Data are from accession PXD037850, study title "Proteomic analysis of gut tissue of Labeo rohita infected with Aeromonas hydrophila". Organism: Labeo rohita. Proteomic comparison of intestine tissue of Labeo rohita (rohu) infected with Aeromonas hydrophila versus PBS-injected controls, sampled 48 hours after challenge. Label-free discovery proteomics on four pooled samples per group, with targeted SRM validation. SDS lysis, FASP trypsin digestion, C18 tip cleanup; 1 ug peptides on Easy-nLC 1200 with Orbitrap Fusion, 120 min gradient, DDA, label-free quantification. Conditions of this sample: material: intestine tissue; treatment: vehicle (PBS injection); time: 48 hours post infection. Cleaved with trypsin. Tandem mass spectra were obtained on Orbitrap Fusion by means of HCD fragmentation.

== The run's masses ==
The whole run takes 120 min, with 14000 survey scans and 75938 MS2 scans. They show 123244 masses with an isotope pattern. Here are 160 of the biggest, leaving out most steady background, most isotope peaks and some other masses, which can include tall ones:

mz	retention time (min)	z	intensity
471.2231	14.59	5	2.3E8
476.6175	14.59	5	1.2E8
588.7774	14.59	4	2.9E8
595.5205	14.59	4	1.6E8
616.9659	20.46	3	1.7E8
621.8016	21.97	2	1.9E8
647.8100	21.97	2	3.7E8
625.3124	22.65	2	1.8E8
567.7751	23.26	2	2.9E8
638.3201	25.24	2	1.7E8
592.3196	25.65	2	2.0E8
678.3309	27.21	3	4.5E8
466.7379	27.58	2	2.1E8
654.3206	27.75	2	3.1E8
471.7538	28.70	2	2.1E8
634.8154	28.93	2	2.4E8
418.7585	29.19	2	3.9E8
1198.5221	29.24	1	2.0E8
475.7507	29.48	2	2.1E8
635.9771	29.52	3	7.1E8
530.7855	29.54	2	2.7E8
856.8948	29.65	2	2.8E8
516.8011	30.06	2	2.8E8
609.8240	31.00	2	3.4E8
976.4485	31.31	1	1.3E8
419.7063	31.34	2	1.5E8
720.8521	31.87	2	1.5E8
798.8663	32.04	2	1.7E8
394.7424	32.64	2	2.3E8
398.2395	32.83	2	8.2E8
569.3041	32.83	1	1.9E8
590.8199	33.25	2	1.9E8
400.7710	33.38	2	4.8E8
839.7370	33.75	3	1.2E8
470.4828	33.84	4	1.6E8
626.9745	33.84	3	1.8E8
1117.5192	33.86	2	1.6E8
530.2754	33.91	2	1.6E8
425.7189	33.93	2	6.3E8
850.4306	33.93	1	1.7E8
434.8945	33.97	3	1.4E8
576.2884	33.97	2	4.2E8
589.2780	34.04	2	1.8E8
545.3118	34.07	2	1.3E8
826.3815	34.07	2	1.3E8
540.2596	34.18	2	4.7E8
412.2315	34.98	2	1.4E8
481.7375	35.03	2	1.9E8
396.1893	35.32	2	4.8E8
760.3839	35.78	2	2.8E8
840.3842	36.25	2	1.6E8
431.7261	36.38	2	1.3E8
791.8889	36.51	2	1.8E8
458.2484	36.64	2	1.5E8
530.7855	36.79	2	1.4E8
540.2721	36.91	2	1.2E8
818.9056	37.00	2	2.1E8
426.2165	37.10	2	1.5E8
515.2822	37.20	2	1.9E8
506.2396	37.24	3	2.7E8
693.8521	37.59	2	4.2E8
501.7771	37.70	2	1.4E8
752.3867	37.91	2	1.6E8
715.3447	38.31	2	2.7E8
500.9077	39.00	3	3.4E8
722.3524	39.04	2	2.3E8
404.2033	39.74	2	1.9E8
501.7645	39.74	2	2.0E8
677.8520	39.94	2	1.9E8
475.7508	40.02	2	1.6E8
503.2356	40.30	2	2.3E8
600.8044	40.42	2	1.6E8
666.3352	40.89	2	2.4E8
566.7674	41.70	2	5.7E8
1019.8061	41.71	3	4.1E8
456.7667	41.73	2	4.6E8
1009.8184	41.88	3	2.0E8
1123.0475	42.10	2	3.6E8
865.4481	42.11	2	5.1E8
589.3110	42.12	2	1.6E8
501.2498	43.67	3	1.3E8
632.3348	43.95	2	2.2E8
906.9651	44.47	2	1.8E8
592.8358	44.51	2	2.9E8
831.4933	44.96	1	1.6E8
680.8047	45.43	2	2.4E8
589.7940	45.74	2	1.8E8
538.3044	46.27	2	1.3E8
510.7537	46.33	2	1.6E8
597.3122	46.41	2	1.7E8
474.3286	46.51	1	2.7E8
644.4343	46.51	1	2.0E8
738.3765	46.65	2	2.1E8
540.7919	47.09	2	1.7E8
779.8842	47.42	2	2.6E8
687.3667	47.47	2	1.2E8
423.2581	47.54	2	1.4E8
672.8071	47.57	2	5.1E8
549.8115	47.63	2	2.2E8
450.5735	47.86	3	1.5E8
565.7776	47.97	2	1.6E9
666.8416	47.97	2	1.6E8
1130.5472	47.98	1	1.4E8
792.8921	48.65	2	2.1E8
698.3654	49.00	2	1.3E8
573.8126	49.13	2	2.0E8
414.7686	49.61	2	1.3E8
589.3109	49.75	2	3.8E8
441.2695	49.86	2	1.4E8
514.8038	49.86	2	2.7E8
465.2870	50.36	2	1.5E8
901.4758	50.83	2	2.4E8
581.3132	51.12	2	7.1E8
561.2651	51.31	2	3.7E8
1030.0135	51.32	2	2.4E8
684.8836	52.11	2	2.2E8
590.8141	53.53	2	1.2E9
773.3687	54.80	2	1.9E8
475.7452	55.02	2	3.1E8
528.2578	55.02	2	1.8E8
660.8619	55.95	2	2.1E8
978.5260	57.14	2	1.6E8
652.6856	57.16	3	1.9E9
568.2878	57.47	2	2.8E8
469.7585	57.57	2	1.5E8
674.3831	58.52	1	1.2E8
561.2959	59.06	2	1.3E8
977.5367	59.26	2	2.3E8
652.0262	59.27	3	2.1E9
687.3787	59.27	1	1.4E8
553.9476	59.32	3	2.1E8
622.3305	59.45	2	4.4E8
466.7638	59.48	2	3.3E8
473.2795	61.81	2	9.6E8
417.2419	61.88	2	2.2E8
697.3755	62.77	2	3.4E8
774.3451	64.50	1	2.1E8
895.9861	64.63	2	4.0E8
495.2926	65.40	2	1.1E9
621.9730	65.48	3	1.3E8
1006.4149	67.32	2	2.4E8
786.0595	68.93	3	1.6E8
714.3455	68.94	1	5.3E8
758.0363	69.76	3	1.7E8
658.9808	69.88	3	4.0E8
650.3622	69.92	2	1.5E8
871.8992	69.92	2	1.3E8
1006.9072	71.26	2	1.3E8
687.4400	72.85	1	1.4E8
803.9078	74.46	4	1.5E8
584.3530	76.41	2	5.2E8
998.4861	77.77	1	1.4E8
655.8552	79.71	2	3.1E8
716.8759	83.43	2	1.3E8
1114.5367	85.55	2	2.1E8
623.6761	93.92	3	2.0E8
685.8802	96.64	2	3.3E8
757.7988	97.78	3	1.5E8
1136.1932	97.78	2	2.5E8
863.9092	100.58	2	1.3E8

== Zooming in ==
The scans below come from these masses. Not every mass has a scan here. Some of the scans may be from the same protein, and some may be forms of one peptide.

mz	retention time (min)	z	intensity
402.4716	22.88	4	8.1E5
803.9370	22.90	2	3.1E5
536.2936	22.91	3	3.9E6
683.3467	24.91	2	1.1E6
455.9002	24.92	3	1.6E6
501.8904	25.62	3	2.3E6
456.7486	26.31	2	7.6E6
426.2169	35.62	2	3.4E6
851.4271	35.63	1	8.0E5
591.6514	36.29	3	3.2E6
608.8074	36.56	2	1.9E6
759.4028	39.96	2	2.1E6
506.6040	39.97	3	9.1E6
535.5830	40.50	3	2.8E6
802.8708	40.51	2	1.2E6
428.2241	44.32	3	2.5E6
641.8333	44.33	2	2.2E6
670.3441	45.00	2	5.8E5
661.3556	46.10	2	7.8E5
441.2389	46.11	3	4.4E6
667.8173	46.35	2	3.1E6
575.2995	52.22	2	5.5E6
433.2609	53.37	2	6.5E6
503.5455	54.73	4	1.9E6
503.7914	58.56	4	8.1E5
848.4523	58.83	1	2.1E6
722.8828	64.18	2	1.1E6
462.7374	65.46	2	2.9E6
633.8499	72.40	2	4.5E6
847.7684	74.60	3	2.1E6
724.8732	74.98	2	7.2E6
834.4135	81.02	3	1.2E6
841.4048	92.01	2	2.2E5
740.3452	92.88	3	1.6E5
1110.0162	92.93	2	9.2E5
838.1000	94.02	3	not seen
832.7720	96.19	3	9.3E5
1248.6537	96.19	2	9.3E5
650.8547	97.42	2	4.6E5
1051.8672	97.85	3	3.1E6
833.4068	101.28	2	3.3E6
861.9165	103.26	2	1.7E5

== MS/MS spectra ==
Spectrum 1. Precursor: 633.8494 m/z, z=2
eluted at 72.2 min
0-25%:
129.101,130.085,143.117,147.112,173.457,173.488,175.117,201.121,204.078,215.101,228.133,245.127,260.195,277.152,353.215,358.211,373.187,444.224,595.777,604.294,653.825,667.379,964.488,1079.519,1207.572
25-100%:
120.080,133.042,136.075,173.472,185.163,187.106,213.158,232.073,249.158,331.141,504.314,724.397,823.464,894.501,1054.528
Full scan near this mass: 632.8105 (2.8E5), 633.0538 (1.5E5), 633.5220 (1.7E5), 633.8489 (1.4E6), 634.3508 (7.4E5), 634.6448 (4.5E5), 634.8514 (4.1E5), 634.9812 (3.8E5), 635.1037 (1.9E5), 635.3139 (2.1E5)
Fragment ions:
147.112 → y1+ +K
260.195 → y2+ +L
504.314 → y4+ +PF
667.379 → y5+ +Y
724.397 → y6+ +G
823.464 → y7+ +V
894.501 → y8+ +A
1054.528 → y9+ +C[Carbamidomethyl]
213.158 → b2+ +IV
373.187 → b3+ +C[Carbamidomethyl]
444.224 → b4+ +A
129.101 → y1-H2O+
130.085 → y1-NH3+
185.163 → a2+
204.078 → C[Carbamidomethyl]A-CO internal
228.133 → AVG internal
232.073 → C[Carbamidomethyl]A internal
245.127 → PF internal
331.141 → VC[Carbamidomethyl]A internal
358.211 → PFL internal
120.080 → imm F
133.042 → imm C(cam)
136.075 → imm Y
Match: IVC[Carbamidomethyl]AVGYPFLK
Match probability: 0.99
Source protein: Integrin alpha-1 (ROHU_024312, A0A498MJY7)

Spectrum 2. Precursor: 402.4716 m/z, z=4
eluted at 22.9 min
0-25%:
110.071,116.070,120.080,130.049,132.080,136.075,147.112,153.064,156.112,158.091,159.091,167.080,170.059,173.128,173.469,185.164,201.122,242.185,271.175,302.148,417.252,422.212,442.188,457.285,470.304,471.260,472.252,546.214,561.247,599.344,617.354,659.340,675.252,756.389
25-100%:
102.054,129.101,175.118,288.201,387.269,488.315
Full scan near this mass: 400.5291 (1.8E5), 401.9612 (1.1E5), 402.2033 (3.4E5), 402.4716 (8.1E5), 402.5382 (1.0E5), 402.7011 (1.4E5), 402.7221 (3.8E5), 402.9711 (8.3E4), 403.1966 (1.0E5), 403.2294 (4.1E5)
Fragment ions:
175.118 → y1+ +R
288.201 → y2+ +I
387.269 → y3+ +V
488.315 → y4+ +T
617.354 → y5+ +E
242.185 → b2+ +IK
158.091 → y1-NH3+
271.175 → y2-NH3+
470.304 → y4-H2O+
599.344 → y5-H2O+
173.128 → TV-CO internal
201.122 → TV internal
102.054 → imm E
Match: IKSDKETSTETVIR
Match probability: 0.90
Source protein: Integrin alpha-1 (ROHU_024312, A0A498MJY7)

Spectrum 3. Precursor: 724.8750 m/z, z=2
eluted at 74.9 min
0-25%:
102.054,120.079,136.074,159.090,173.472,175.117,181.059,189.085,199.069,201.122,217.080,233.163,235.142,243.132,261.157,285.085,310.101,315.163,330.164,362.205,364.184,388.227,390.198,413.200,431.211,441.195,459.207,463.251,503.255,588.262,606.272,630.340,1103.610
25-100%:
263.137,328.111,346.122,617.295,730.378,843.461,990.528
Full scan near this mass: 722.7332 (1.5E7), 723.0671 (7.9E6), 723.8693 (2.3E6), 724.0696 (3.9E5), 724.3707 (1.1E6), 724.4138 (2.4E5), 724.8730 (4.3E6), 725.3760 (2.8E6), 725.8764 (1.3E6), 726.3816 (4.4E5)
Fragment ions:
175.117 → y1+ +R
388.227 → y3+ +NV
503.255 → y4+ +D
617.295 → y5+ +N
730.378 → y6+ +L
843.461 → y7+ +I
990.528 → y8+ +F
1103.610 → y9+ +L
217.080 → b2+ +ES
346.122 → b3+ +E
459.207 → b4+ +L
606.272 → b5+ +F
199.069 → b2-H2O+
328.111 → b3-H2O+
441.195 → b4-H2O+
588.262 → b5-H2O+
102.054 → a1+
189.085 → a2+
431.211 → a4+
233.163 → LF-CO internal
243.132 → EL internal
261.157 → LF internal
330.164 → SEL internal
390.198 → ELF internal
120.079 → imm F
Match: ESELFILNDNVR
Match probability: 0.99
Source protein: Integrin alpha-1 (ROHU_024312, A0A498MJY7)

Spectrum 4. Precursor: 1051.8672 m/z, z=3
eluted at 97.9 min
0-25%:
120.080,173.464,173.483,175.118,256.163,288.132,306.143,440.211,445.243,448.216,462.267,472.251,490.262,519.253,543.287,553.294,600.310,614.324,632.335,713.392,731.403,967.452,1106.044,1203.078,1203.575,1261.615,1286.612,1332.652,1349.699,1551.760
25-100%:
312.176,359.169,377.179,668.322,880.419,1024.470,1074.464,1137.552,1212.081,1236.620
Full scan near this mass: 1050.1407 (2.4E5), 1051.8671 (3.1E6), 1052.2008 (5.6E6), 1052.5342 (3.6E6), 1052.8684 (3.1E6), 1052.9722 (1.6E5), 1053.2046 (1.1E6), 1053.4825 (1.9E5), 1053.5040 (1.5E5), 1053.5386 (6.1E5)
Fragment ions:
175.118 → y1+ +R
312.176 → y2+ +H
880.419 → y7+
967.452 → y8+ +S
1024.470 → y9+ +G
1137.552 → y10+ +I
1236.620 → y11+ +V
1349.699 → y12+ +I
1551.760 → y14+ +SD
1106.044 → y20++
1212.081 → y22++ +PD
1261.615 → y23++ +V
1332.652 → y25++ +AA
306.143 → b3+ +FGT
377.179 → b4+ +A
490.262 → b5+ +I
632.335 → b7+ +AA
731.403 → b8+ +V
1203.078 → y22-H2O++
1203.575 → y22-NH3++
288.132 → b3-H2O+
359.169 → b4-H2O+
472.251 → b5-H2O+
543.287 → b6-H2O+
614.324 → b7-H2O+
713.392 → b8-H2O+
462.267 → a5+
256.163 → AIA internal
440.211 → PDLN internal
553.294 → PDLNL internal
668.322 → PDLNLD internal
120.080 → imm F
Match: FGTAIAAVPDLNLDGFSDIVIGSPLENDHR
Match probability: 0.99
Source protein: Integrin alpha-1 (ROHU_024312, A0A498MJY7)

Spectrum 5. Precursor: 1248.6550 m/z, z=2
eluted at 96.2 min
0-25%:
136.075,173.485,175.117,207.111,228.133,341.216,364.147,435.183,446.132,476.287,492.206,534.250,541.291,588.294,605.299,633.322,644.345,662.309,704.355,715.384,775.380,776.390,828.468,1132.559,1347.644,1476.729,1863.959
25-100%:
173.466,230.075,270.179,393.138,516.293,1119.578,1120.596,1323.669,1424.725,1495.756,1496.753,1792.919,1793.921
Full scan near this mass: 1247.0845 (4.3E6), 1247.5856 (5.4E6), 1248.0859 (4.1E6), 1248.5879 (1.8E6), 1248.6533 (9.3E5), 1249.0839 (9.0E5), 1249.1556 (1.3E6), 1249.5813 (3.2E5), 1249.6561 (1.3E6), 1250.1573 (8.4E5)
Fragment ions:
175.117 → y1+ +R
516.293 → y4+ +PLM
644.345 → y5+ +Q
715.384 → y6+ +A
828.468 → y7+ +L
1119.578 → y10+ +GAY
1323.669 → y12+ +GF
1424.725 → y13+ +T
1495.756 → y14+ +A
1792.919 → y17+ +PTV
1863.959 → y18+ +A
270.179 → b3+ +LGV
341.216 → b4+ +A
633.322 → b6+ +YE
704.355 → b7+ +A
228.133 → GVA internal
364.147 → AYE internal
435.183 → AYEA internal
136.075 → imm Y
1496.753 → y14+ iso1
1793.921 → y17+ iso1
Match: LGVAYEAPTVATGFGAYLAQPLMR
Match probability: 0.99
Source protein: Proteasome subunit beta (ROHU_020726, A0A498NBJ4)

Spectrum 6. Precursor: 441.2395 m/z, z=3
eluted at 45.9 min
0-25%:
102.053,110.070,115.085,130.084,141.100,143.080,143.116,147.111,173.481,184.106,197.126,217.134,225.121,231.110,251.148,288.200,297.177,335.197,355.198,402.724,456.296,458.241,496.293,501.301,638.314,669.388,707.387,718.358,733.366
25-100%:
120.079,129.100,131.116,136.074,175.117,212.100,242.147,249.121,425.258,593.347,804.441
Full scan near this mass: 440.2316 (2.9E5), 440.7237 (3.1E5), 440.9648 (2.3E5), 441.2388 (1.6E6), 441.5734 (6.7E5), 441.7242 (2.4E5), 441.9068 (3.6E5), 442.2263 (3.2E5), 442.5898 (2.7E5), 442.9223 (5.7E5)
Fragment ions:
175.117 → y1+ +R
288.200 → y2+ +I
425.258 → y3+ +H
496.293 → y4+ +A
593.347 → y5+ +P
297.177 → y5++
707.387 → y6+ +N
804.441 → y7+ +P
402.724 → y7++
242.147 → b2+ +IQ
458.241 → y8-H2O++
225.121 → b2-NH3+
184.106 → PN-CO internal
212.100 → PN internal
251.148 → HI internal
102.053 → imm E
110.070 → imm H
120.079 → imm F
Match: IQFEPNPAHIR
Match probability: 0.99
Source protein: Integrin alpha-1 (ROHU_024312, A0A498MJY7)

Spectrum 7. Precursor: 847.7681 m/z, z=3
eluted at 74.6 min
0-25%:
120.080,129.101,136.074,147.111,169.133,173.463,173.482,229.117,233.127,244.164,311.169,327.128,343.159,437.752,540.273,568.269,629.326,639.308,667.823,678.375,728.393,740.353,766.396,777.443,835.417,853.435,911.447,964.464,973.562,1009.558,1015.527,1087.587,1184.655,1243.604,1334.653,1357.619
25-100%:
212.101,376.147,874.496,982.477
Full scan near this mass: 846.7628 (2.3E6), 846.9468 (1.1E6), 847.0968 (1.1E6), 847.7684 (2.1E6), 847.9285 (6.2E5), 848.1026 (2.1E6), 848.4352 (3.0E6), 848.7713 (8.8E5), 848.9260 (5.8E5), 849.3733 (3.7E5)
Fragment ions:
147.111 → y1+ +K
678.375 → y6+
777.443 → y7+ +V
874.496 → y8+ +P
437.752 → y8++
973.562 → y9+ +V
1184.655 → y11+ +PN
568.269 → b5+
639.308 → b6+ +A
740.353 → b7+ +T
853.435 → b8+ +L
982.477 → b9+ +E
540.273 → b10++ +P
1357.619 → b12+ +YD
129.101 → y1-H2O+
835.417 → b8-H2O+
964.464 → b9-H2O+
212.101 → PN internal
229.117 → VE internal
311.169 → PNV internal
327.128 → DPN internal
376.147 → PYD internal
629.326 → PVGVEF internal
120.080 → imm F
136.074 → imm Y
Match: LETSHATLEPYDPNVPVGVEFVK
Match probability: 0.99
Source protein: Transmembrane protein 216 (H4Q32_020724, A0ABQ8M1F1)

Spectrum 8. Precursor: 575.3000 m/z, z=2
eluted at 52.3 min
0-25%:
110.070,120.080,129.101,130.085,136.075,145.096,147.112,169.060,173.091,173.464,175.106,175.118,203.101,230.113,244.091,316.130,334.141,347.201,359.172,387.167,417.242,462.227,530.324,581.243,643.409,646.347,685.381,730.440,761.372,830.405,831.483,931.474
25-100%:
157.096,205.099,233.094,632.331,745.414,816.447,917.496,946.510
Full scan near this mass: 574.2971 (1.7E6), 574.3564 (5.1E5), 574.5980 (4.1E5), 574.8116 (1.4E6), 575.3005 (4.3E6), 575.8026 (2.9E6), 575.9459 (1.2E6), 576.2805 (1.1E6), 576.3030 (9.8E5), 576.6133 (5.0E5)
Fragment ions:
175.118 → y1+ +R
347.201 → y3+ +TA
462.227 → y4+ +D
632.331 → y6+ +GI
745.414 → y7+ +L
816.447 → y8+ +A
917.496 → y9+ +T
233.094 → b2+ +TM
334.141 → b3+ +T
316.130 → b3-H2O+
387.167 → b4-H2O+
205.099 → a2+
145.096 → TA-CO internal
173.091 → TA internal
Match: TMTALGIDTAR
Match probability: 0.99
Source protein: Integrin alpha-1 (ROHU_024312, A0A498MJY7)

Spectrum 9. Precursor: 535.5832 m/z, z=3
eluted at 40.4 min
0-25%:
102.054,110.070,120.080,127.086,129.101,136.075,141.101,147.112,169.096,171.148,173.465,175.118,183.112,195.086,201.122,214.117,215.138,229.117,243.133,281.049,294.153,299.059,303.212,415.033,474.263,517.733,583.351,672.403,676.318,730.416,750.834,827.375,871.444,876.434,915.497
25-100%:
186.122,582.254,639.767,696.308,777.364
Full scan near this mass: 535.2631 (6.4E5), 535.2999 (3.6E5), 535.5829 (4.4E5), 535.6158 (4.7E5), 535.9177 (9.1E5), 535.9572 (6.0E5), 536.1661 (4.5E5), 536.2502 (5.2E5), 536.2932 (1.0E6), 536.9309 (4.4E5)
Fragment ions:
175.118 → y1+ +R
474.263 → y4+ +GIE
517.733 → y8++
582.254 → y9++ +E
639.767 → y10++ +D
696.308 → y11++ +I
214.117 → b2+ +NV
186.122 → a2+
201.122 → ID-CO internal
215.138 → IE-CO internal
229.117 → ID internal
243.133 → IE internal
102.054 → imm E
Match: NVIDEC[Carbamidomethyl]ERDGIER
Match probability: 0.99
Source protein: Integrin alpha-1 (ROHU_024312, A0A498MJY7)
Likely interfering peptide: KGVAINFVTEEDKR/3 at m/z 535.96, with y2+ 303.212, b6+ 583.351, y5+ 676.318, b7+ 730.416, y6+ 777.364, y7+ 876.434

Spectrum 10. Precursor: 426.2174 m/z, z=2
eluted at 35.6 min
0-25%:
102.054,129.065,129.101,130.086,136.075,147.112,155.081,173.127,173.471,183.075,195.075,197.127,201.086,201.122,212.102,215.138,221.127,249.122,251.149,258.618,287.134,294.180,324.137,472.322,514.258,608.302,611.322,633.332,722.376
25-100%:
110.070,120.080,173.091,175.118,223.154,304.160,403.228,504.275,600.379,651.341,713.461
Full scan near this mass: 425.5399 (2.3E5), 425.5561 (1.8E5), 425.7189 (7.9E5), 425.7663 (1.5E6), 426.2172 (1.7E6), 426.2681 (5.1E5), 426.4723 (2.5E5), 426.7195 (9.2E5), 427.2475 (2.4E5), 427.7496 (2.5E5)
Fragment ions:
175.118 → y1+ +R
304.160 → y2+ +E
403.228 → y3+ +V
504.275 → y4+ +T
651.341 → y5+ +F
722.376 → y6+ +A
201.086 → b2+ +EA
287.134 → y2-NH3+
633.332 → y5-H2O+
183.075 → b2-H2O+
102.054 → a1+
173.091 → a2+
173.127 → TV-CO internal
201.122 → TV internal
221.127 → FT-CO internal
249.122 → FT internal
120.080 → imm F
Match: EAFTVER
Match probability: 0.99
Source protein: Integrin alpha-1 (ROHU_024312, A0A498MJY7)

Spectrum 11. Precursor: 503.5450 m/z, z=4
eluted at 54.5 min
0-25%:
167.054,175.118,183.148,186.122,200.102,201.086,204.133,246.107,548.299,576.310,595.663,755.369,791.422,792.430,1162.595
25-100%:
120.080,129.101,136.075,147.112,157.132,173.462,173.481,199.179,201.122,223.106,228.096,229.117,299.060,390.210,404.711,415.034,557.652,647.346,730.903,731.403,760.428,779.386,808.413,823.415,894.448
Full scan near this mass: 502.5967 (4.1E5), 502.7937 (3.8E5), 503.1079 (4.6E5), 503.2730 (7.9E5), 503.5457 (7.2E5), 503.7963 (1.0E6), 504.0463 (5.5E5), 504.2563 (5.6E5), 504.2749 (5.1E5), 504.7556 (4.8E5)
Fragment ions:
147.112 → y1+ +K
548.299 → y5+
808.413 → y7+ +PY
404.711 → y7++
1162.595 → y10+ +PEK
730.903 → y13++ +GIK
557.652 → y15+++ +PL
595.663 → y16+++ +N
129.101 → y1-H2O+
199.179 → a2+
136.075 → imm Y
731.403 → y13++ iso1
Match: LINPLGIKPEKPYTVNSK
Match probability: 0.90
Source protein: Integrin alpha-1 (ROHU_024312, A0A498MJY7)

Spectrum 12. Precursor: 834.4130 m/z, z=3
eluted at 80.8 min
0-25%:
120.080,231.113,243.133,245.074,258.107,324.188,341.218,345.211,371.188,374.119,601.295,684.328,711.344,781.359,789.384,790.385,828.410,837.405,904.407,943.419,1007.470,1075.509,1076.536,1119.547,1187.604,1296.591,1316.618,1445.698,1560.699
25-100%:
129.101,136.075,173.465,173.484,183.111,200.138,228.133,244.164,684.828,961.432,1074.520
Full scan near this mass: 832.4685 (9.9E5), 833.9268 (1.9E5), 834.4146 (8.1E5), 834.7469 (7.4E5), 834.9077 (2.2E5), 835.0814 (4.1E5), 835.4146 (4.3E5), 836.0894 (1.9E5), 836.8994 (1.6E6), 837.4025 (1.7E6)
Fragment ions:
244.164 → y2+ +PK
345.211 → y3+ +T
789.384 → y7+
904.407 → y8+ +D
961.432 → y9+ +G
1074.520 → y10+ +L
1187.604 → y11+ +L
1316.618 → y12+ +E
1445.698 → y13+ +E
1560.699 → y14+ +D
837.405 → y15++ +I
228.133 → b2+ +QV
341.218 → b3+ +I
129.101 → y1-H2O+
943.419 → y9-H2O+
1007.470 → y18-H2O++
324.188 → b3-NH3+
711.344 → b6-H2O+
1296.591 → b11-H2O+
200.138 → a2+
828.410 → parent-H2O+++
231.113 → MV internal
243.133 → IE internal
245.074 → DE internal
258.107 → EQ internal
371.188 → IEQ internal
374.119 → DEE internal
136.075 → imm Y
Match: QVIEQMVIDEELLGDGHSYTPK
Match probability: 0.99
Source protein: Proteasome subunit beta (ROHU_020726, A0A498NBJ4)

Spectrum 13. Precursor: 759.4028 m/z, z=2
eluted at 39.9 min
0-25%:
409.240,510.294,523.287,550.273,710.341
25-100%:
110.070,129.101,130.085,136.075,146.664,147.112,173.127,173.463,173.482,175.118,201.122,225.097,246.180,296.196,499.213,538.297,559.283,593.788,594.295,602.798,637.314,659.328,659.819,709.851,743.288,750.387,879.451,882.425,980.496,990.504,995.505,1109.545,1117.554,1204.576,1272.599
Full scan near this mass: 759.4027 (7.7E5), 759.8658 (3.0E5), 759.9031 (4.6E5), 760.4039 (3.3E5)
Fragment ions:
147.112 → y1+ +K
246.180 → y2+ +V
409.240 → y3+ +Y
523.287 → y4+ +N
879.451 → y7+ +ENI
980.496 → y8+ +T
1117.554 → y9+ +H
559.283 → y9++
1204.576 → y10+ +S
602.798 → y10++
659.328 → y11++ +L
709.851 → y12++ +T
201.122 → b2+ +VT
538.297 → b5+ +LSH
882.425 → b8+ +TEN
995.505 → b9+ +I
1109.545 → b10+ +N
1272.599 → b11+ +Y
129.101 → y1-H2O+
130.085 → y1-NH3+
550.273 → y9-H2O++
593.788 → y10-H2O++
296.196 → b3-H2O+
173.127 → a2+
750.387 → parent-H2O++
225.097 → SH internal
110.070 → imm H
136.075 → imm Y
594.295 → y10-H2O++ iso1
Match: VTLSHTENINYVK
Match probability: 0.99
Source protein: Integrin alpha-1 (ROHU_024312, A0A498MJY7)

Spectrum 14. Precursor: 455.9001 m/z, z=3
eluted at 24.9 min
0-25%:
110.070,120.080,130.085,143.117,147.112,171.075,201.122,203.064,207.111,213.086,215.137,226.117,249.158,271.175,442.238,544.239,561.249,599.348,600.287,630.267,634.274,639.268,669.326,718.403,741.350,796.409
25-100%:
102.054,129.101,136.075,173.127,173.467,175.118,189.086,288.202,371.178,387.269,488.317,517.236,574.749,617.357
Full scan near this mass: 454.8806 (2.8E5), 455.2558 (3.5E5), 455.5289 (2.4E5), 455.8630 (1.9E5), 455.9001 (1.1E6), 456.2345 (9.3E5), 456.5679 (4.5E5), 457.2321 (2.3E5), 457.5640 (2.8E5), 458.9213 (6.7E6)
Against scan 2, the neutral mass is about 241.18 Da lighter. Recurring here: scan 2's y1+, y2+, y3+, y4+ and y5+.
Fragment ions:
175.118 → y1+ +R
288.202 → y2+ +I
387.269 → y3+ +V
488.317 → y4+ +T
617.357 → y5+ +E
718.403 → y6+ +T
203.064 → b2+ +SD
561.249 → b5+ +KET
271.175 → y2-NH3+
599.348 → y5-H2O+
630.267 → b6-H2O+
102.054 → imm E
Match: SDKETSTETVIR
Match probability: 0.99
Source protein: Integrin alpha-1 (ROHU_024312, A0A498MJY7)

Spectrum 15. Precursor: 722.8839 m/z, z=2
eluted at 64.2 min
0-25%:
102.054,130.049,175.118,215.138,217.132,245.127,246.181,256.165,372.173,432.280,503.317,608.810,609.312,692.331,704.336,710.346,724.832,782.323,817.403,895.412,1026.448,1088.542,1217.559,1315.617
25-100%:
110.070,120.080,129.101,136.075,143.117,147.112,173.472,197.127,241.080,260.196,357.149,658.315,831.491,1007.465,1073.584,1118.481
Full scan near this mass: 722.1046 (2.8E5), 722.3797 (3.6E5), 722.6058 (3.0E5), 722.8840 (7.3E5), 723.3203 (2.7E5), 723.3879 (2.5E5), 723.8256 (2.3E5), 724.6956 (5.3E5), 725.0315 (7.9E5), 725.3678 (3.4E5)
Fragment ions:
147.112 → y1+ +K
246.181 → y2+ +V
432.280 → y4+ +SV
503.317 → y5+ +A
831.491 → y8+ +TQV
1073.584 → y10+ +NQ
130.049 → b1+ +[Acetyl]-S
372.173 → b3+ +EI
129.101 → y1-H2O+
241.080 → b2-H2O+
102.054 → a1+
Match: [Acetyl]-SEINQTQVASVVK
Match probability: 0.99
Source protein: Cytosolic 5'-nucleotidase 1B (H4Q32_014522, A0ABQ8LM97)

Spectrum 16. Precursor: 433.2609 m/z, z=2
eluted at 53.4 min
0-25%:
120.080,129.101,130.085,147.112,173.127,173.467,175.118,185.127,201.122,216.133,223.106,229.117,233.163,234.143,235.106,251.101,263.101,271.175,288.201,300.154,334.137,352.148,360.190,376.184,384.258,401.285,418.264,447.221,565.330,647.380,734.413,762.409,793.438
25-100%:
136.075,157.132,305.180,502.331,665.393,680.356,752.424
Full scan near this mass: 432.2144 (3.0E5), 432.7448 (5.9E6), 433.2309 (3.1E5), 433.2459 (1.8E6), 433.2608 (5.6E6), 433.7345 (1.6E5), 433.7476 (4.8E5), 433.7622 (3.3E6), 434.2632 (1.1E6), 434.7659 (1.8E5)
Fragment ions:
175.118 → y1+ +R
288.201 → y2+ +L
401.285 → y3+ +I
502.331 → y4+ +T
665.393 → y5+ +Y
752.424 → y6+ +S
201.122 → b2+ +IS
271.175 → y2-NH3+
384.258 → y3-NH3+
647.380 → y5-H2O+
734.413 → y6-H2O+
447.221 → b4-H2O+
173.127 → a2+
223.106 → SY-CO internal
251.101 → SY internal
334.137 → SYT-H2O internal
352.148 → SYT internal
136.075 → imm Y
Match: ISYTILR
Match probability: 0.99
Source protein: Integrin alpha-1 (ROHU_024312, A0A498MJY7)
Likely interfering peptide: ALDFIASK/2 at m/z 432.74, with y1+ 147.112, b2+ 185.127, y2+ 234.143, b3+ 300.154, y3+ 305.180, y4+ 418.264, y5+ 565.330, y6+ 680.356, y7+ 793.438

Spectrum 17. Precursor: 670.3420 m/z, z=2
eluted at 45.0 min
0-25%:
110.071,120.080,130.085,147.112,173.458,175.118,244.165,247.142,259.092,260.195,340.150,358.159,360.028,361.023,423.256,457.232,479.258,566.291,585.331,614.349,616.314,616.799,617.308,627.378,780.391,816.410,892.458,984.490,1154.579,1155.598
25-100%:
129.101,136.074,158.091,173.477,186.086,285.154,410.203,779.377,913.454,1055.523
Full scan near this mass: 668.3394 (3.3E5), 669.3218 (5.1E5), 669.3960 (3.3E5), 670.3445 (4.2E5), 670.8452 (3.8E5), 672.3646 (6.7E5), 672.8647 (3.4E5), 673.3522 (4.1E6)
Fragment ions:
147.112 → y1+ +K
479.258 → y4+ +GFQ
616.314 → y5+ +H
779.377 → y6+ +Y
892.458 → y7+ +I
1055.523 → y8+ +Y
1154.579 → y9+ +V
186.086 → b2+ +[Carbamidomethyl]-GA
285.154 → b3+ +V
129.101 → y1-H2O+
130.085 → y1-NH3+
158.091 → a2+
110.071 → imm H
120.080 → imm F
136.074 → imm Y
Match: [Carbamidomethyl]-GAVYIYHGFQK
Match probability: 0.50
Source protein: Integrin alpha-1 (ROHU_024312, A0A498MJY7), if the peptide is right

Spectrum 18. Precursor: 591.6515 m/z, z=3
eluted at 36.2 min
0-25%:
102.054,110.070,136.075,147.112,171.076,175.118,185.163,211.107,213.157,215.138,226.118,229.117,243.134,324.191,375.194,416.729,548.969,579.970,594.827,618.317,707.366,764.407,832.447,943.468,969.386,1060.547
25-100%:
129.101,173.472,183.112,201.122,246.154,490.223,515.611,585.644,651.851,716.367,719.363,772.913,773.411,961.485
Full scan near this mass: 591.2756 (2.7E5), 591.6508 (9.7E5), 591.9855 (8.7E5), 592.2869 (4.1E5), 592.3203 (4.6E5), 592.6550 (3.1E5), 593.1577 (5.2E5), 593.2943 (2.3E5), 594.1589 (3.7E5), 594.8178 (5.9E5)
Fragment ions:
175.118 → y1+ +R
246.154 → y2+ +A
375.194 → y3+ +E
490.223 → y4+ +D
618.317 → y5+ +K
719.363 → y6+ +T
832.447 → y7+ +I
416.729 → y7++
961.485 → y8+ +E
1060.547 → y9+ +V
594.827 → y10++ +K
651.851 → y11++ +N
716.367 → y12++ +E
772.913 → y13++ +L
515.611 → y13+++
229.117 → b2+ +EV
943.468 → y8-H2O+
707.366 → y12-H2O++
211.107 → b2-H2O+
324.191 → b3-H2O+
102.054 → a1+
201.122 → a2+
585.644 → parent-H2O+++
185.163 → VL-CO internal
213.157 → VL internal
215.138 → IT internal
243.134 → LE internal
773.411 → y13++ iso1
Match: EVLENKVEITKDEAR
Match probability: 0.99
Source protein: Proteasome subunit beta (ROHU_020726, A0A498NBJ4)

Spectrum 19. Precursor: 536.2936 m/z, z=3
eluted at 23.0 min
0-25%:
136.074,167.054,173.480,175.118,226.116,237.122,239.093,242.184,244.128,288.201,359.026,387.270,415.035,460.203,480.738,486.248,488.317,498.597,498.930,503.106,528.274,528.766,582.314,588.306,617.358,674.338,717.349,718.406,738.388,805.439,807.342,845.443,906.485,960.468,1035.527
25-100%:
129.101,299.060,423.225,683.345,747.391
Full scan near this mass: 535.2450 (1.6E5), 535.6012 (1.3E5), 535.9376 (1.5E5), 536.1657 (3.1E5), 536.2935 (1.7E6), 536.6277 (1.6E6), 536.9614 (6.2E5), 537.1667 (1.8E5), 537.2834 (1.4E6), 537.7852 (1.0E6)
The same neutral mass as scan 2, in a different charge state and at about the same time. Recurring here: that scan's b2+, y1+, y2+, y3+, y4+ and y5+.
Fragment ions:
175.118 → y1+ +R
288.201 → y2+ +I
387.270 → y3+ +V
488.317 → y4+ +T
617.358 → y5+ +E
718.406 → y6+ +T
805.439 → y7+ +S
906.485 → y8+ +T
1035.527 → y9+ +E
582.314 → y10++ +K
683.345 → y12++ +SD
747.391 → y13++ +K
498.597 → y13+++
242.184 → b2+ +IK
674.338 → y12-H2O++
738.388 → y13-H2O++
460.203 → SDKE internal
498.930 → y13+++ iso1
Match: IKSDKETSTETVIR
Match probability: 0.99
Source protein: Integrin alpha-1 (ROHU_024312, A0A498MJY7)
Likely interfering peptide: LDKENAIDR/2 at m/z 537.28, with y5+ 588.306, y6+ 717.349, y7+ 845.443, y8+ 960.468

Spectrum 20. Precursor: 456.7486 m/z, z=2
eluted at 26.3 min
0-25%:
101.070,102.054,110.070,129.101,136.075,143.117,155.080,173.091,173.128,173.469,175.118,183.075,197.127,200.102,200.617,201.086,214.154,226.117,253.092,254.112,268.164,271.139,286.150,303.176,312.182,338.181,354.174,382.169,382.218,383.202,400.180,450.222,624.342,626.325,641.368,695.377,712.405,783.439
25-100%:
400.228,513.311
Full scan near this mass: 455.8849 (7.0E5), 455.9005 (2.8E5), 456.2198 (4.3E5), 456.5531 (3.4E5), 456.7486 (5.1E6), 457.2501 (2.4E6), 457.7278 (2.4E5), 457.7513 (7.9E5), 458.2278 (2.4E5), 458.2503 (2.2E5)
Fragment ions:
175.118 → y1+ +R
303.176 → y2+ +Q
400.228 → y3+ +P
513.311 → y4+ +I
641.368 → y5+ +Q
712.405 → y6+ +A
783.439 → y7+ +A
201.086 → b2+ +EA
400.180 → b4+ +AQ
286.150 → y2-NH3+
382.218 → y3-H2O+
383.202 → y3-NH3+
624.342 → y5-NH3+
695.377 → y6-NH3+
183.075 → b2-H2O+
254.112 → b3-H2O+
382.169 → b4-H2O+
102.054 → a1+
173.091 → a2+
200.102 → AQ internal
226.117 → PQ internal
271.139 → AAQ internal
101.070 → imm Q
Match: EAAQIPQR
Match probability: 0.99
Source protein: Integrin alpha-1 (ROHU_024312, A0A498MJY7)

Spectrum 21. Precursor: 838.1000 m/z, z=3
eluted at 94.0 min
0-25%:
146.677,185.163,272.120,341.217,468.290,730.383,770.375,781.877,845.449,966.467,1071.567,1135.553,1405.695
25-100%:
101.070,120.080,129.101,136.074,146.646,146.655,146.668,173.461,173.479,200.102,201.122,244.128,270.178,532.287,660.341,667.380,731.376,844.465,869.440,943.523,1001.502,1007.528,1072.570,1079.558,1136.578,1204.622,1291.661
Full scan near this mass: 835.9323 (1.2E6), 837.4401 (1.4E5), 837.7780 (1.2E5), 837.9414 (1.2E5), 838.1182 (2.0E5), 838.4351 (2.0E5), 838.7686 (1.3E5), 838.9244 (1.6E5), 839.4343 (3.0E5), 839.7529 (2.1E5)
Relative to scan 5, this peptide measures about 15.98 Da heavier. Shared peaks include that scan's b3+ and b4+. Moved by the same mass: that scan's y4+ to 532.287, y5+ to 660.341, y6+ to 731.376, y7+ to 844.465.
Fragment ions:
532.287 → y4+
660.341 → y5+ +Q
731.376 → y6+ +A
844.465 → y7+ +L
1007.528 → y8+ +Y
270.178 → b3+ +LGV
341.217 → b4+ +A
1072.570 → b11+
468.290 → y4-CH4SO+
667.380 → y6-CH4SO+
943.523 → y8-CH4SO+
101.070 → imm Q
120.080 → imm F
136.074 → imm Y
Match: LGVAYEAPTVATGFGAYLAQPLM[Oxidation]R
Match probability: 0.90
Source protein: Proteasome subunit beta (ROHU_020726, A0A498NBJ4)

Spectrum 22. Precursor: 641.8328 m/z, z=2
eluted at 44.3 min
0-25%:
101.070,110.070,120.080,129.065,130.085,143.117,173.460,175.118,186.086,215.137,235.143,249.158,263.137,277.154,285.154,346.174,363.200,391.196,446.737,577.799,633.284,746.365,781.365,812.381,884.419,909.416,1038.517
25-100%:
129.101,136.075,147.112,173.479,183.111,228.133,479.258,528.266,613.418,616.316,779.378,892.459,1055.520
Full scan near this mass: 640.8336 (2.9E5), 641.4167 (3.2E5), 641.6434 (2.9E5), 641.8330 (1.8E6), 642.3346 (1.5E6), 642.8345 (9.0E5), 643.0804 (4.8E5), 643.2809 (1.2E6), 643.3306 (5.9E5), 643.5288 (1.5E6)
Fragment ions:
147.112 → y1+ +K
479.258 → y4+ +GFQ
616.316 → y5+ +H
779.378 → y6+ +Y
892.459 → y7+ +I
446.737 → y7++
1055.520 → y8+ +Y
528.266 → y8++
577.799 → y9++ +V
129.065 → b2+ +GA
228.133 → b3+ +V
391.196 → b4+ +Y
129.101 → y1-H2O+
130.085 → y1-NH3+
101.070 → a2+
363.200 → a4+
235.143 → VY-CO internal
249.158 → YI-CO internal
263.137 → VY internal
277.154 → YI internal
110.070 → imm H
120.080 → imm F
136.075 → imm Y
Match: GAVYIYHGFQK
Match probability: 0.99
Source protein: Integrin alpha-1 (ROHU_024312, A0A498MJY7)

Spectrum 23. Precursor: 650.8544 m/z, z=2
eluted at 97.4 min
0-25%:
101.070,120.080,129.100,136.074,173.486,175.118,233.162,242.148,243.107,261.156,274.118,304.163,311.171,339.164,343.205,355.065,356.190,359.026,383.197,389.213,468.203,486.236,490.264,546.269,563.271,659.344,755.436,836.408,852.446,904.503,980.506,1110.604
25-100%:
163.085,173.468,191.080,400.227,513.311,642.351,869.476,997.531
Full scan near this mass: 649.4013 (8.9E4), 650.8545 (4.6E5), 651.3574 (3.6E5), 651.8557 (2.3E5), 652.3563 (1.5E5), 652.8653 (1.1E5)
Fragment ions:
175.118 → y1+ +R
343.205 → y3+ +PA
400.227 → y4+ +G
513.311 → y5+ +I
642.351 → y6+ +E
755.436 → y7+ +I
869.476 → y8+ +N
997.531 → y9+ +Q
191.080 → b1+ +[Carbamyl]-F
304.163 → b2+ +L
659.344 → b5+ +QNI
383.197 → y4-NH3+
852.446 → y8-NH3+
980.506 → y9-NH3+
490.264 → y9-H2O++
163.085 → a1+
242.148 → LQ internal
243.107 → QN internal
356.190 → LQN internal
101.070 → imm Q
120.080 → imm F
Match: [Carbamyl]-FLQNIEIGPAR
Match probability: 0.90
Source protein: Integrin alpha-1 (ROHU_024312, A0A498MJY7)

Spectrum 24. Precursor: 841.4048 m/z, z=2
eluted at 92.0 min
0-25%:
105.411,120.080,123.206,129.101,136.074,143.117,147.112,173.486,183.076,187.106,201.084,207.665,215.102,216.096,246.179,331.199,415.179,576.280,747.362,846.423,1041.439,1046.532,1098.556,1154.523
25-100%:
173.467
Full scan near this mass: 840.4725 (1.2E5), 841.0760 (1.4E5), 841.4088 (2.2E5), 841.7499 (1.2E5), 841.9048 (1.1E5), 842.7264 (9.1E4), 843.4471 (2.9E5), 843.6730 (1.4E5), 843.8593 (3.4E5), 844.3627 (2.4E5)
Fragment ions:
147.112 → y1+ +K
331.199 → y3+ +PS
1041.439 → y9+
1154.523 → y10+ +L
215.102 → b2+ +DV
415.179 → b4+ +AE
129.101 → y1-H2O+
187.106 → a2+
120.080 → imm F
Match: DVAELLAEM[Oxidation]TFDPSK
Match probability: 0.90
Source protein: Integrin alpha-1 (ROHU_024312, A0A498MJY7)

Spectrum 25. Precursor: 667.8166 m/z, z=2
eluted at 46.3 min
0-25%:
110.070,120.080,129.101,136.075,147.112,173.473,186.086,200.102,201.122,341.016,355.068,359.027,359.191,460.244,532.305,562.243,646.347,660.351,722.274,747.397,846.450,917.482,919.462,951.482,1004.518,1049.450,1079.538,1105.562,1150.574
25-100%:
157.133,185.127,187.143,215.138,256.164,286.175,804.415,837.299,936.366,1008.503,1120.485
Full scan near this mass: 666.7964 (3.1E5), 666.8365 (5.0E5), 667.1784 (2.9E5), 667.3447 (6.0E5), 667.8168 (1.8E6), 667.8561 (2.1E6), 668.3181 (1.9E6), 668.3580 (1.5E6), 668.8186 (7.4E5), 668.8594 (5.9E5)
Fragment ions:
147.112 → y1+ +K
562.243 → y5+
722.274 → y6+ +C[Carbamidomethyl]
837.299 → y7+ +D
936.366 → y8+ +V
1049.450 → y9+ +L
1120.485 → y10+ +A
215.138 → b2+ +TI
286.175 → b3+ +A
129.101 → y1-H2O+
187.143 → a2+
Match: TIALVDC[Carbamidomethyl]GNEDK
Match probability: 0.99
Source protein: Integrin alpha-1 (ROHU_024312, A0A498MJY7)
Likely interfering peptide: ALAAGFGTNTNAVK/2 at m/z 667.86, with b2+ 185.127, b3+ 256.164, y5+ 532.305, y6+ 646.347, y7+ 747.397, y8+ 804.415, y9+ 951.482, y10+ 1008.503, y11+ 1079.538, y12+ 1150.574

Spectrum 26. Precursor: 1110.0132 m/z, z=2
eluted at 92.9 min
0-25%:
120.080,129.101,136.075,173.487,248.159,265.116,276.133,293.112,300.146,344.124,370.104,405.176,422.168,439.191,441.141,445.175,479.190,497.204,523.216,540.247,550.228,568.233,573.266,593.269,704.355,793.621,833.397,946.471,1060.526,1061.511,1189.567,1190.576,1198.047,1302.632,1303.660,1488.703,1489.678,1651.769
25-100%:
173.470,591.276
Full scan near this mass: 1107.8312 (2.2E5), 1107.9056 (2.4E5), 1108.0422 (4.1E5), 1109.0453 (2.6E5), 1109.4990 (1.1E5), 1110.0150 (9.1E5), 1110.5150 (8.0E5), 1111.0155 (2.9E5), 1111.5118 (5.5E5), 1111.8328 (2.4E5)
Fragment ions:
248.159 → y2+ +TK
591.276 → y5+ +PMD
704.355 → y6+ +L
833.397 → y7+ +E
946.471 → y8+ +I
1060.526 → y9+ +N
1189.567 → y10+ +E
1302.632 → y11+ +I
1488.703 → y13+ +GE
1651.769 → y14+ +Y
293.112 → b2+ +EY
497.204 → b4+ +FG
568.233 → b5+ +A
129.101 → y1-H2O+
573.266 → y5-H2O+
422.168 → b3-H2O+
479.190 → b4-H2O+
550.228 → b5-H2O+
265.116 → a2+
276.133 → FGA internal
344.124 → PMD internal
439.191 → YFGA internal
445.175 → PMDT internal
120.080 → imm F
136.075 → imm Y
1190.576 → y10+ iso1
Match: EYFGAYGEIENIELPMDTK
Match probability: 0.99
Source protein: Heterogeneous nuclear ribonucleo D-like protein (ROHU_010406, A0A498LUJ4)

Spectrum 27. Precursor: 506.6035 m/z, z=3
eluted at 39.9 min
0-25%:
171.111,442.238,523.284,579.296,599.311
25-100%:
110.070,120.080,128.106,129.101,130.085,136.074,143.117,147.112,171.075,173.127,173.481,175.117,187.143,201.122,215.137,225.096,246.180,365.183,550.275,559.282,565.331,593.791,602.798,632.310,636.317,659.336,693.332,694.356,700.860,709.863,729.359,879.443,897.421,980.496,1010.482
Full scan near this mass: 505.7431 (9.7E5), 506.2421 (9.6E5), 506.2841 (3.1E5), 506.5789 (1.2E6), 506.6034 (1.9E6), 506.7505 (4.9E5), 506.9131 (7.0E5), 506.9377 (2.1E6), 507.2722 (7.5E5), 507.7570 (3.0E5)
The same neutral mass as scan 13, in a different charge state and at about the same time. Shared peaks include that scan's y2+, y4+, y7+, y8+, y9++, y10++, y11++ and y12++.
Fragment ions:
147.112 → y1+ +K
246.180 → y2+ +V
523.284 → y4+ +NY
879.443 → y7+ +ENI
980.496 → y8+ +T
559.282 → y9++ +H
602.798 → y10++ +S
659.336 → y11++ +L
709.863 → y12++ +T
201.122 → b2+ +VT
129.101 → y1-H2O+
130.085 → y1-NH3+
550.275 → y9-H2O++
593.791 → y10-H2O++
700.860 → y12-H2O++
173.127 → a2+
187.143 → TL-CO internal
215.137 → TL internal
225.096 → SH internal
110.070 → imm H
136.074 → imm Y
Match: VTLSHTENINYVK
Match probability: 0.99
Source protein: Integrin alpha-1 (ROHU_024312, A0A498MJY7)

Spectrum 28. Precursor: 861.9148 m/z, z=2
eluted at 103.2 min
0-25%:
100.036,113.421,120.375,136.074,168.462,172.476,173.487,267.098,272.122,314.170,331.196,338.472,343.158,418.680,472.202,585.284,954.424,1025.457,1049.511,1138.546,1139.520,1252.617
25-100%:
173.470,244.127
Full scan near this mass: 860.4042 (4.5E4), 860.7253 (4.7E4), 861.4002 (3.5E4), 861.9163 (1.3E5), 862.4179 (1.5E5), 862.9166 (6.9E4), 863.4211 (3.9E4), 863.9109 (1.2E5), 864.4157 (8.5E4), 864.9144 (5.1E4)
Fragment ions:
331.196 → y3+ +PSK
954.424 → y8+
1025.457 → y9+ +A
1138.546 → y10+ +L
272.122 → b2+ +[Carbamidomethyl]-DV
343.158 → b3+ +A
472.202 → b4+ +E
585.284 → b5+ +L
314.170 → y3-NH3+
244.127 → a2+
Match: [Carbamidomethyl]-DVAELLAEMTFDPSK
Match probability: 0.70
Source protein: Integrin alpha-1 (ROHU_024312, A0A498MJY7), if the peptide is right

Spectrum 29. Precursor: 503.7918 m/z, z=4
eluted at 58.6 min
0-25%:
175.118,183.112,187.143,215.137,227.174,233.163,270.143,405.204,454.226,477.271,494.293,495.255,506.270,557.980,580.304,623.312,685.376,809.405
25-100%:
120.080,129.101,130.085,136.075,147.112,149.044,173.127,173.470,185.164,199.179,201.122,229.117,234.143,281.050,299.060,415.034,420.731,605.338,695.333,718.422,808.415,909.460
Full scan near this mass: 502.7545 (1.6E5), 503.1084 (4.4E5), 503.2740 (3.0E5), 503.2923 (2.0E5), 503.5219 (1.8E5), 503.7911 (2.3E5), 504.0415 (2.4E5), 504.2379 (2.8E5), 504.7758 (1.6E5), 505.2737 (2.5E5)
Compared with scan 11, the neutral mass is about 0.99 Da heavier. The peaks in common include that scan's y1+. Moved by the same mass, divided by the ion's charge: scan 11's y7+ to 809.405, y7++ to 405.204, y15+++ to 557.980.
Fragment ions:
147.112 → y1+ +K
234.143 → y2+ +S
809.405 → y7+
405.204 → y7++
557.980 → y15+++
227.174 → b2+ +LI
129.101 → y1-H2O+
130.085 → y1-NH3+
199.179 → a2+
136.075 → imm Y
Match: LINPLGIKPEKPYTVN[Deamidated]SK
Match probability: 0.60
Not ruled out: LIN[Deamidated]PLGIKPEKPYTVNSK (prob. 0.20)
Too few site-determining ions to place the modification firmly.
Source protein: Integrin alpha-1 (ROHU_024312, A0A498MJY7), if the peptide is right

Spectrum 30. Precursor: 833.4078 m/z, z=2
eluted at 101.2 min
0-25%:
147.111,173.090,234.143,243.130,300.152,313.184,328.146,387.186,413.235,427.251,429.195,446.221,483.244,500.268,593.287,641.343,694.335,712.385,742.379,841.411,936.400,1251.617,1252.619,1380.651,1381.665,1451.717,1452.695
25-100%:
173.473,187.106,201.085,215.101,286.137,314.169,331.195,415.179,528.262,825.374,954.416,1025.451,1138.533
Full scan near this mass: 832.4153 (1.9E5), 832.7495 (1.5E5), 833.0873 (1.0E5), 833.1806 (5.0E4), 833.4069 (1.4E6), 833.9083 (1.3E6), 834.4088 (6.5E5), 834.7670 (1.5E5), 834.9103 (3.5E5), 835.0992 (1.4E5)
Compared with scan 24, the neutral mass is about 15.99 Da lighter. Recurring here: scan 24's b2+, b4+, y1+ and y3+. Moved by the same mass: scan 24's y9+ to 1025.451, y10+ to 1138.533.
Fragment ions:
147.111 → y1+ +K
234.143 → y2+ +S
331.195 → y3+ +P
446.221 → y4+ +D
593.287 → y5+ +F
694.335 → y6+ +T
825.374 → y7+ +M
954.416 → y8+ +E
1025.451 → y9+ +A
1138.533 → y10+ +L
1251.617 → y11+ +L
1380.651 → y12+ +E
215.101 → b2+ +DV
286.137 → b3+ +A
415.179 → b4+ +E
528.262 → b5+ +L
641.343 → b6+ +L
712.385 → b7+ +A
313.184 → y3-H2O+
314.169 → y3-NH3+
429.195 → y4-NH3+
936.400 → y8-H2O+
187.106 → a2+
387.186 → a4+
500.268 → a5+
173.090 → AE-CO internal
201.085 → AE internal
243.130 → EL internal
300.152 → VAE internal
413.235 → VAEL internal
427.251 → AELL internal
1252.619 → y11+ iso1
1381.665 → y12+ iso1
Match: DVAELLAEMTFDPSK
Match probability: 0.99
Source protein: Integrin alpha-1 (ROHU_024312, A0A498MJY7)

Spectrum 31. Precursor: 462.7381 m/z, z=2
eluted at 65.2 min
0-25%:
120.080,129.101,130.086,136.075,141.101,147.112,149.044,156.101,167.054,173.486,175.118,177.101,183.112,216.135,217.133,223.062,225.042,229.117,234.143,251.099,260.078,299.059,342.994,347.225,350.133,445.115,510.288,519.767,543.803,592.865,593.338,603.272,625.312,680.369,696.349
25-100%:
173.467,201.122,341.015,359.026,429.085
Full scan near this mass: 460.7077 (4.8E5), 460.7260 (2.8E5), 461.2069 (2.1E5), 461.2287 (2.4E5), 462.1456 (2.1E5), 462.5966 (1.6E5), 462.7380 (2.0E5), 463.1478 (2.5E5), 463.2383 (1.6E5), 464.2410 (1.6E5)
Fragment ions:
147.112 → y1+ +K
234.143 → y2+ +S
347.225 → y3+ +L
510.288 → y4+ +Y
625.312 → y5+ +D
696.349 → y6+ +A
229.117 → b2+ +DL
129.101 → y1-H2O+
130.086 → y1-NH3+
216.135 → y2-H2O+
201.122 → a2+
350.133 → ADY internal
136.075 → imm Y
Match: DLADYLSK
Match probability: 0.99
Source protein: Heterogeneous nuclear ribonucleo D-like protein (ROHU_010406, A0A498LUJ4)

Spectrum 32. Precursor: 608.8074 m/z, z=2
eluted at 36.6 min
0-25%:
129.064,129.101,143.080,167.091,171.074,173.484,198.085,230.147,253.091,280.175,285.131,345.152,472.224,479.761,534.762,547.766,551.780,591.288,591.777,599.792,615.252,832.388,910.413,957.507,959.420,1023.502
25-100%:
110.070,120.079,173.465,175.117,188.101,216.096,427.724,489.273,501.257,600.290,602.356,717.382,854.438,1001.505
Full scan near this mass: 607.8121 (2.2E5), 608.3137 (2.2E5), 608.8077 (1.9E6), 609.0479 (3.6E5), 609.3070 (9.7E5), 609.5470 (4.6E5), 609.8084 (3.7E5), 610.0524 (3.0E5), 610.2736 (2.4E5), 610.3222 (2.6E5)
Fragment ions:
175.117 → y1+ +R
489.273 → y4+ +SVQ
602.356 → y5+ +L
717.382 → y6+ +D
854.438 → y7+ +H
427.724 → y7++
1001.505 → y8+ +F
501.257 → y8++
551.780 → y9++ +T
216.096 → b2+ +NT
615.252 → b5+ +FHD
198.085 → b2-H2O+
345.152 → b3-H2O+
188.101 → a2+
599.792 → parent-H2O++
600.290 → parent-NH3++
253.091 → HD internal
285.131 → FH internal
110.070 → imm H
120.079 → imm F
Match: NTFHDLSVQR
Match probability: 0.99
Source protein: Integrin alpha-1 (ROHU_024312, A0A498MJY7)

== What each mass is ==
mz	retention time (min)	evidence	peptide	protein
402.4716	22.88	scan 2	IKSDKETSTETVIR	Integrin alpha-1 (A0A498MJY7)
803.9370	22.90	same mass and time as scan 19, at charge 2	IKSDKETSTETVIR	Integrin alpha-1 (A0A498MJY7)
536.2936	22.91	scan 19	IKSDKETSTETVIR	Integrin alpha-1 (A0A498MJY7)
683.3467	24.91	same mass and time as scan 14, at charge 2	SDKETSTETVIR	Integrin alpha-1 (A0A498MJY7)
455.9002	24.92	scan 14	SDKETSTETVIR	Integrin alpha-1 (A0A498MJY7)
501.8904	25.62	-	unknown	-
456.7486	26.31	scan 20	EAAQIPQR	Integrin alpha-1 (A0A498MJY7)
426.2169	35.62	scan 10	EAFTVER	Integrin alpha-1 (A0A498MJY7)
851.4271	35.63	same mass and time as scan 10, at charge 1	EAFTVER	Integrin alpha-1 (A0A498MJY7)
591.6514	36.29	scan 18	EVLENKVEITKDEAR	Proteasome subunit beta (A0A498NBJ4)
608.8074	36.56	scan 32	NTFHDLSVQR	Integrin alpha-1 (A0A498MJY7)
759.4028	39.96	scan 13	VTLSHTENINYVK	Integrin alpha-1 (A0A498MJY7)
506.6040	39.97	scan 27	VTLSHTENINYVK	Integrin alpha-1 (A0A498MJY7)
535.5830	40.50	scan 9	NVIDEC[Carbamidomethyl]ERDGIER	Integrin alpha-1 (A0A498MJY7)
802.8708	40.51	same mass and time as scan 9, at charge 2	NVIDEC[Carbamidomethyl]ERDGIER	Integrin alpha-1 (A0A498MJY7)
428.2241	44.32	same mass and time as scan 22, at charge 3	GAVYIYHGFQK	Integrin alpha-1 (A0A498MJY7)
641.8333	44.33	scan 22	GAVYIYHGFQK	Integrin alpha-1 (A0A498MJY7)
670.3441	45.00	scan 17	[Carbamidomethyl]-GAVYIYHGFQK (uncertain)	Integrin alpha-1 (A0A498MJY7), if the peptide is right
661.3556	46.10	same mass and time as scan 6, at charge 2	IQFEPNPAHIR	Integrin alpha-1 (A0A498MJY7)
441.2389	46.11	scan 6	IQFEPNPAHIR	Integrin alpha-1 (A0A498MJY7)
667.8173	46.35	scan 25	TIALVDC[Carbamidomethyl]GNEDK	Integrin alpha-1 (A0A498MJY7)
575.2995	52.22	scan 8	TMTALGIDTAR	Integrin alpha-1 (A0A498MJY7)
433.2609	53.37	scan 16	ISYTILR	Integrin alpha-1 (A0A498MJY7)
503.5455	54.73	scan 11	LINPLGIKPEKPYTVNSK	Integrin alpha-1 (A0A498MJY7)
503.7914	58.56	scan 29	LINPLGIKPEKPYTVN[Deamidated]SK (uncertain)	Integrin alpha-1 (A0A498MJY7), if the peptide is right
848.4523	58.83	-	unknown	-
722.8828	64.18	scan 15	[Acetyl]-SEINQTQVASVVK	Cytosolic 5'-nucleotidase 1B (A0ABQ8LM97)
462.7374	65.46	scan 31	DLADYLSK	Heterogeneous nuclear ribonucleo D-like protein (A0A498LUJ4)
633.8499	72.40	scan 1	IVC[Carbamidomethyl]AVGYPFLK	Integrin alpha-1 (A0A498MJY7)
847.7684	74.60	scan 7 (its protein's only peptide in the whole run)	LETSHATLEPYDPNVPVGVEFVK	Transmembrane protein 216 (A0ABQ8M1F1) (rests on one peptide)
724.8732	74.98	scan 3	ESELFILNDNVR	Integrin alpha-1 (A0A498MJY7)
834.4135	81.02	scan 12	QVIEQMVIDEELLGDGHSYTPK	Proteasome subunit beta (A0A498NBJ4)
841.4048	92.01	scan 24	DVAELLAEM[Oxidation]TFDPSK	Integrin alpha-1 (A0A498MJY7)
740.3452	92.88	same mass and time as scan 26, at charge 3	EYFGAYGEIENIELPMDTK	Heterogeneous nuclear ribonucleo D-like protein (A0A498LUJ4)
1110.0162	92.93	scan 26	EYFGAYGEIENIELPMDTK	Heterogeneous nuclear ribonucleo D-like protein (A0A498LUJ4)
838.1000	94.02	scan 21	LGVAYEAPTVATGFGAYLAQPLM[Oxidation]R	Proteasome subunit beta (A0A498NBJ4)
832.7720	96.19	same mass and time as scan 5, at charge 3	LGVAYEAPTVATGFGAYLAQPLMR	Proteasome subunit beta (A0A498NBJ4)
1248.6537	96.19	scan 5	LGVAYEAPTVATGFGAYLAQPLMR	Proteasome subunit beta (A0A498NBJ4)
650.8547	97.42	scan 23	[Carbamyl]-FLQNIEIGPAR	Integrin alpha-1 (A0A498MJY7)
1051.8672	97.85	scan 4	FGTAIAAVPDLNLDGFSDIVIGSPLENDHR	Integrin alpha-1 (A0A498MJY7)
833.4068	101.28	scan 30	DVAELLAEMTFDPSK	Integrin alpha-1 (A0A498MJY7)
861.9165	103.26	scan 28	[Carbamidomethyl]-DVAELLAEMTFDPSK (uncertain)	Integrin alpha-1 (A0A498MJY7), if the peptide is right

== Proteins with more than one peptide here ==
- Scans 1, 2, 3, 4, 6, 8, 9, 10, 11, 13, 14, 16, 19, 20, 22, 23, 24, 25, 27, 30 and 32: 18 peptides of Integrin alpha-1 (ROHU_024312, A0A498MJY7). These scans cover residues 434-444, 472-479, 484-494, 496-502, 528-540, 575-584, 727-767, 822-836, 863-876, 987-998, 1041-1053, 1068-1078, 1087-1097, 1169-1175, 1221-1238 and 1302-1313 of its 1378 residues. Scans 17, 28 and 29 may belong here too.
- Scans 5, 12, 18 and 21: 3 peptides of Proteasome subunit beta (ROHU_020726, A0A498NBJ4). These scans cover residues 105-126 and 168-206 of its 256 residues.
- Scans 26 and 31: 2 peptides of Heterogeneous nuclear ribonucleo D-like protein (ROHU_010406, A0A498LUJ4). These scans cover residues 45-52 and 133-151 of its 316 residues.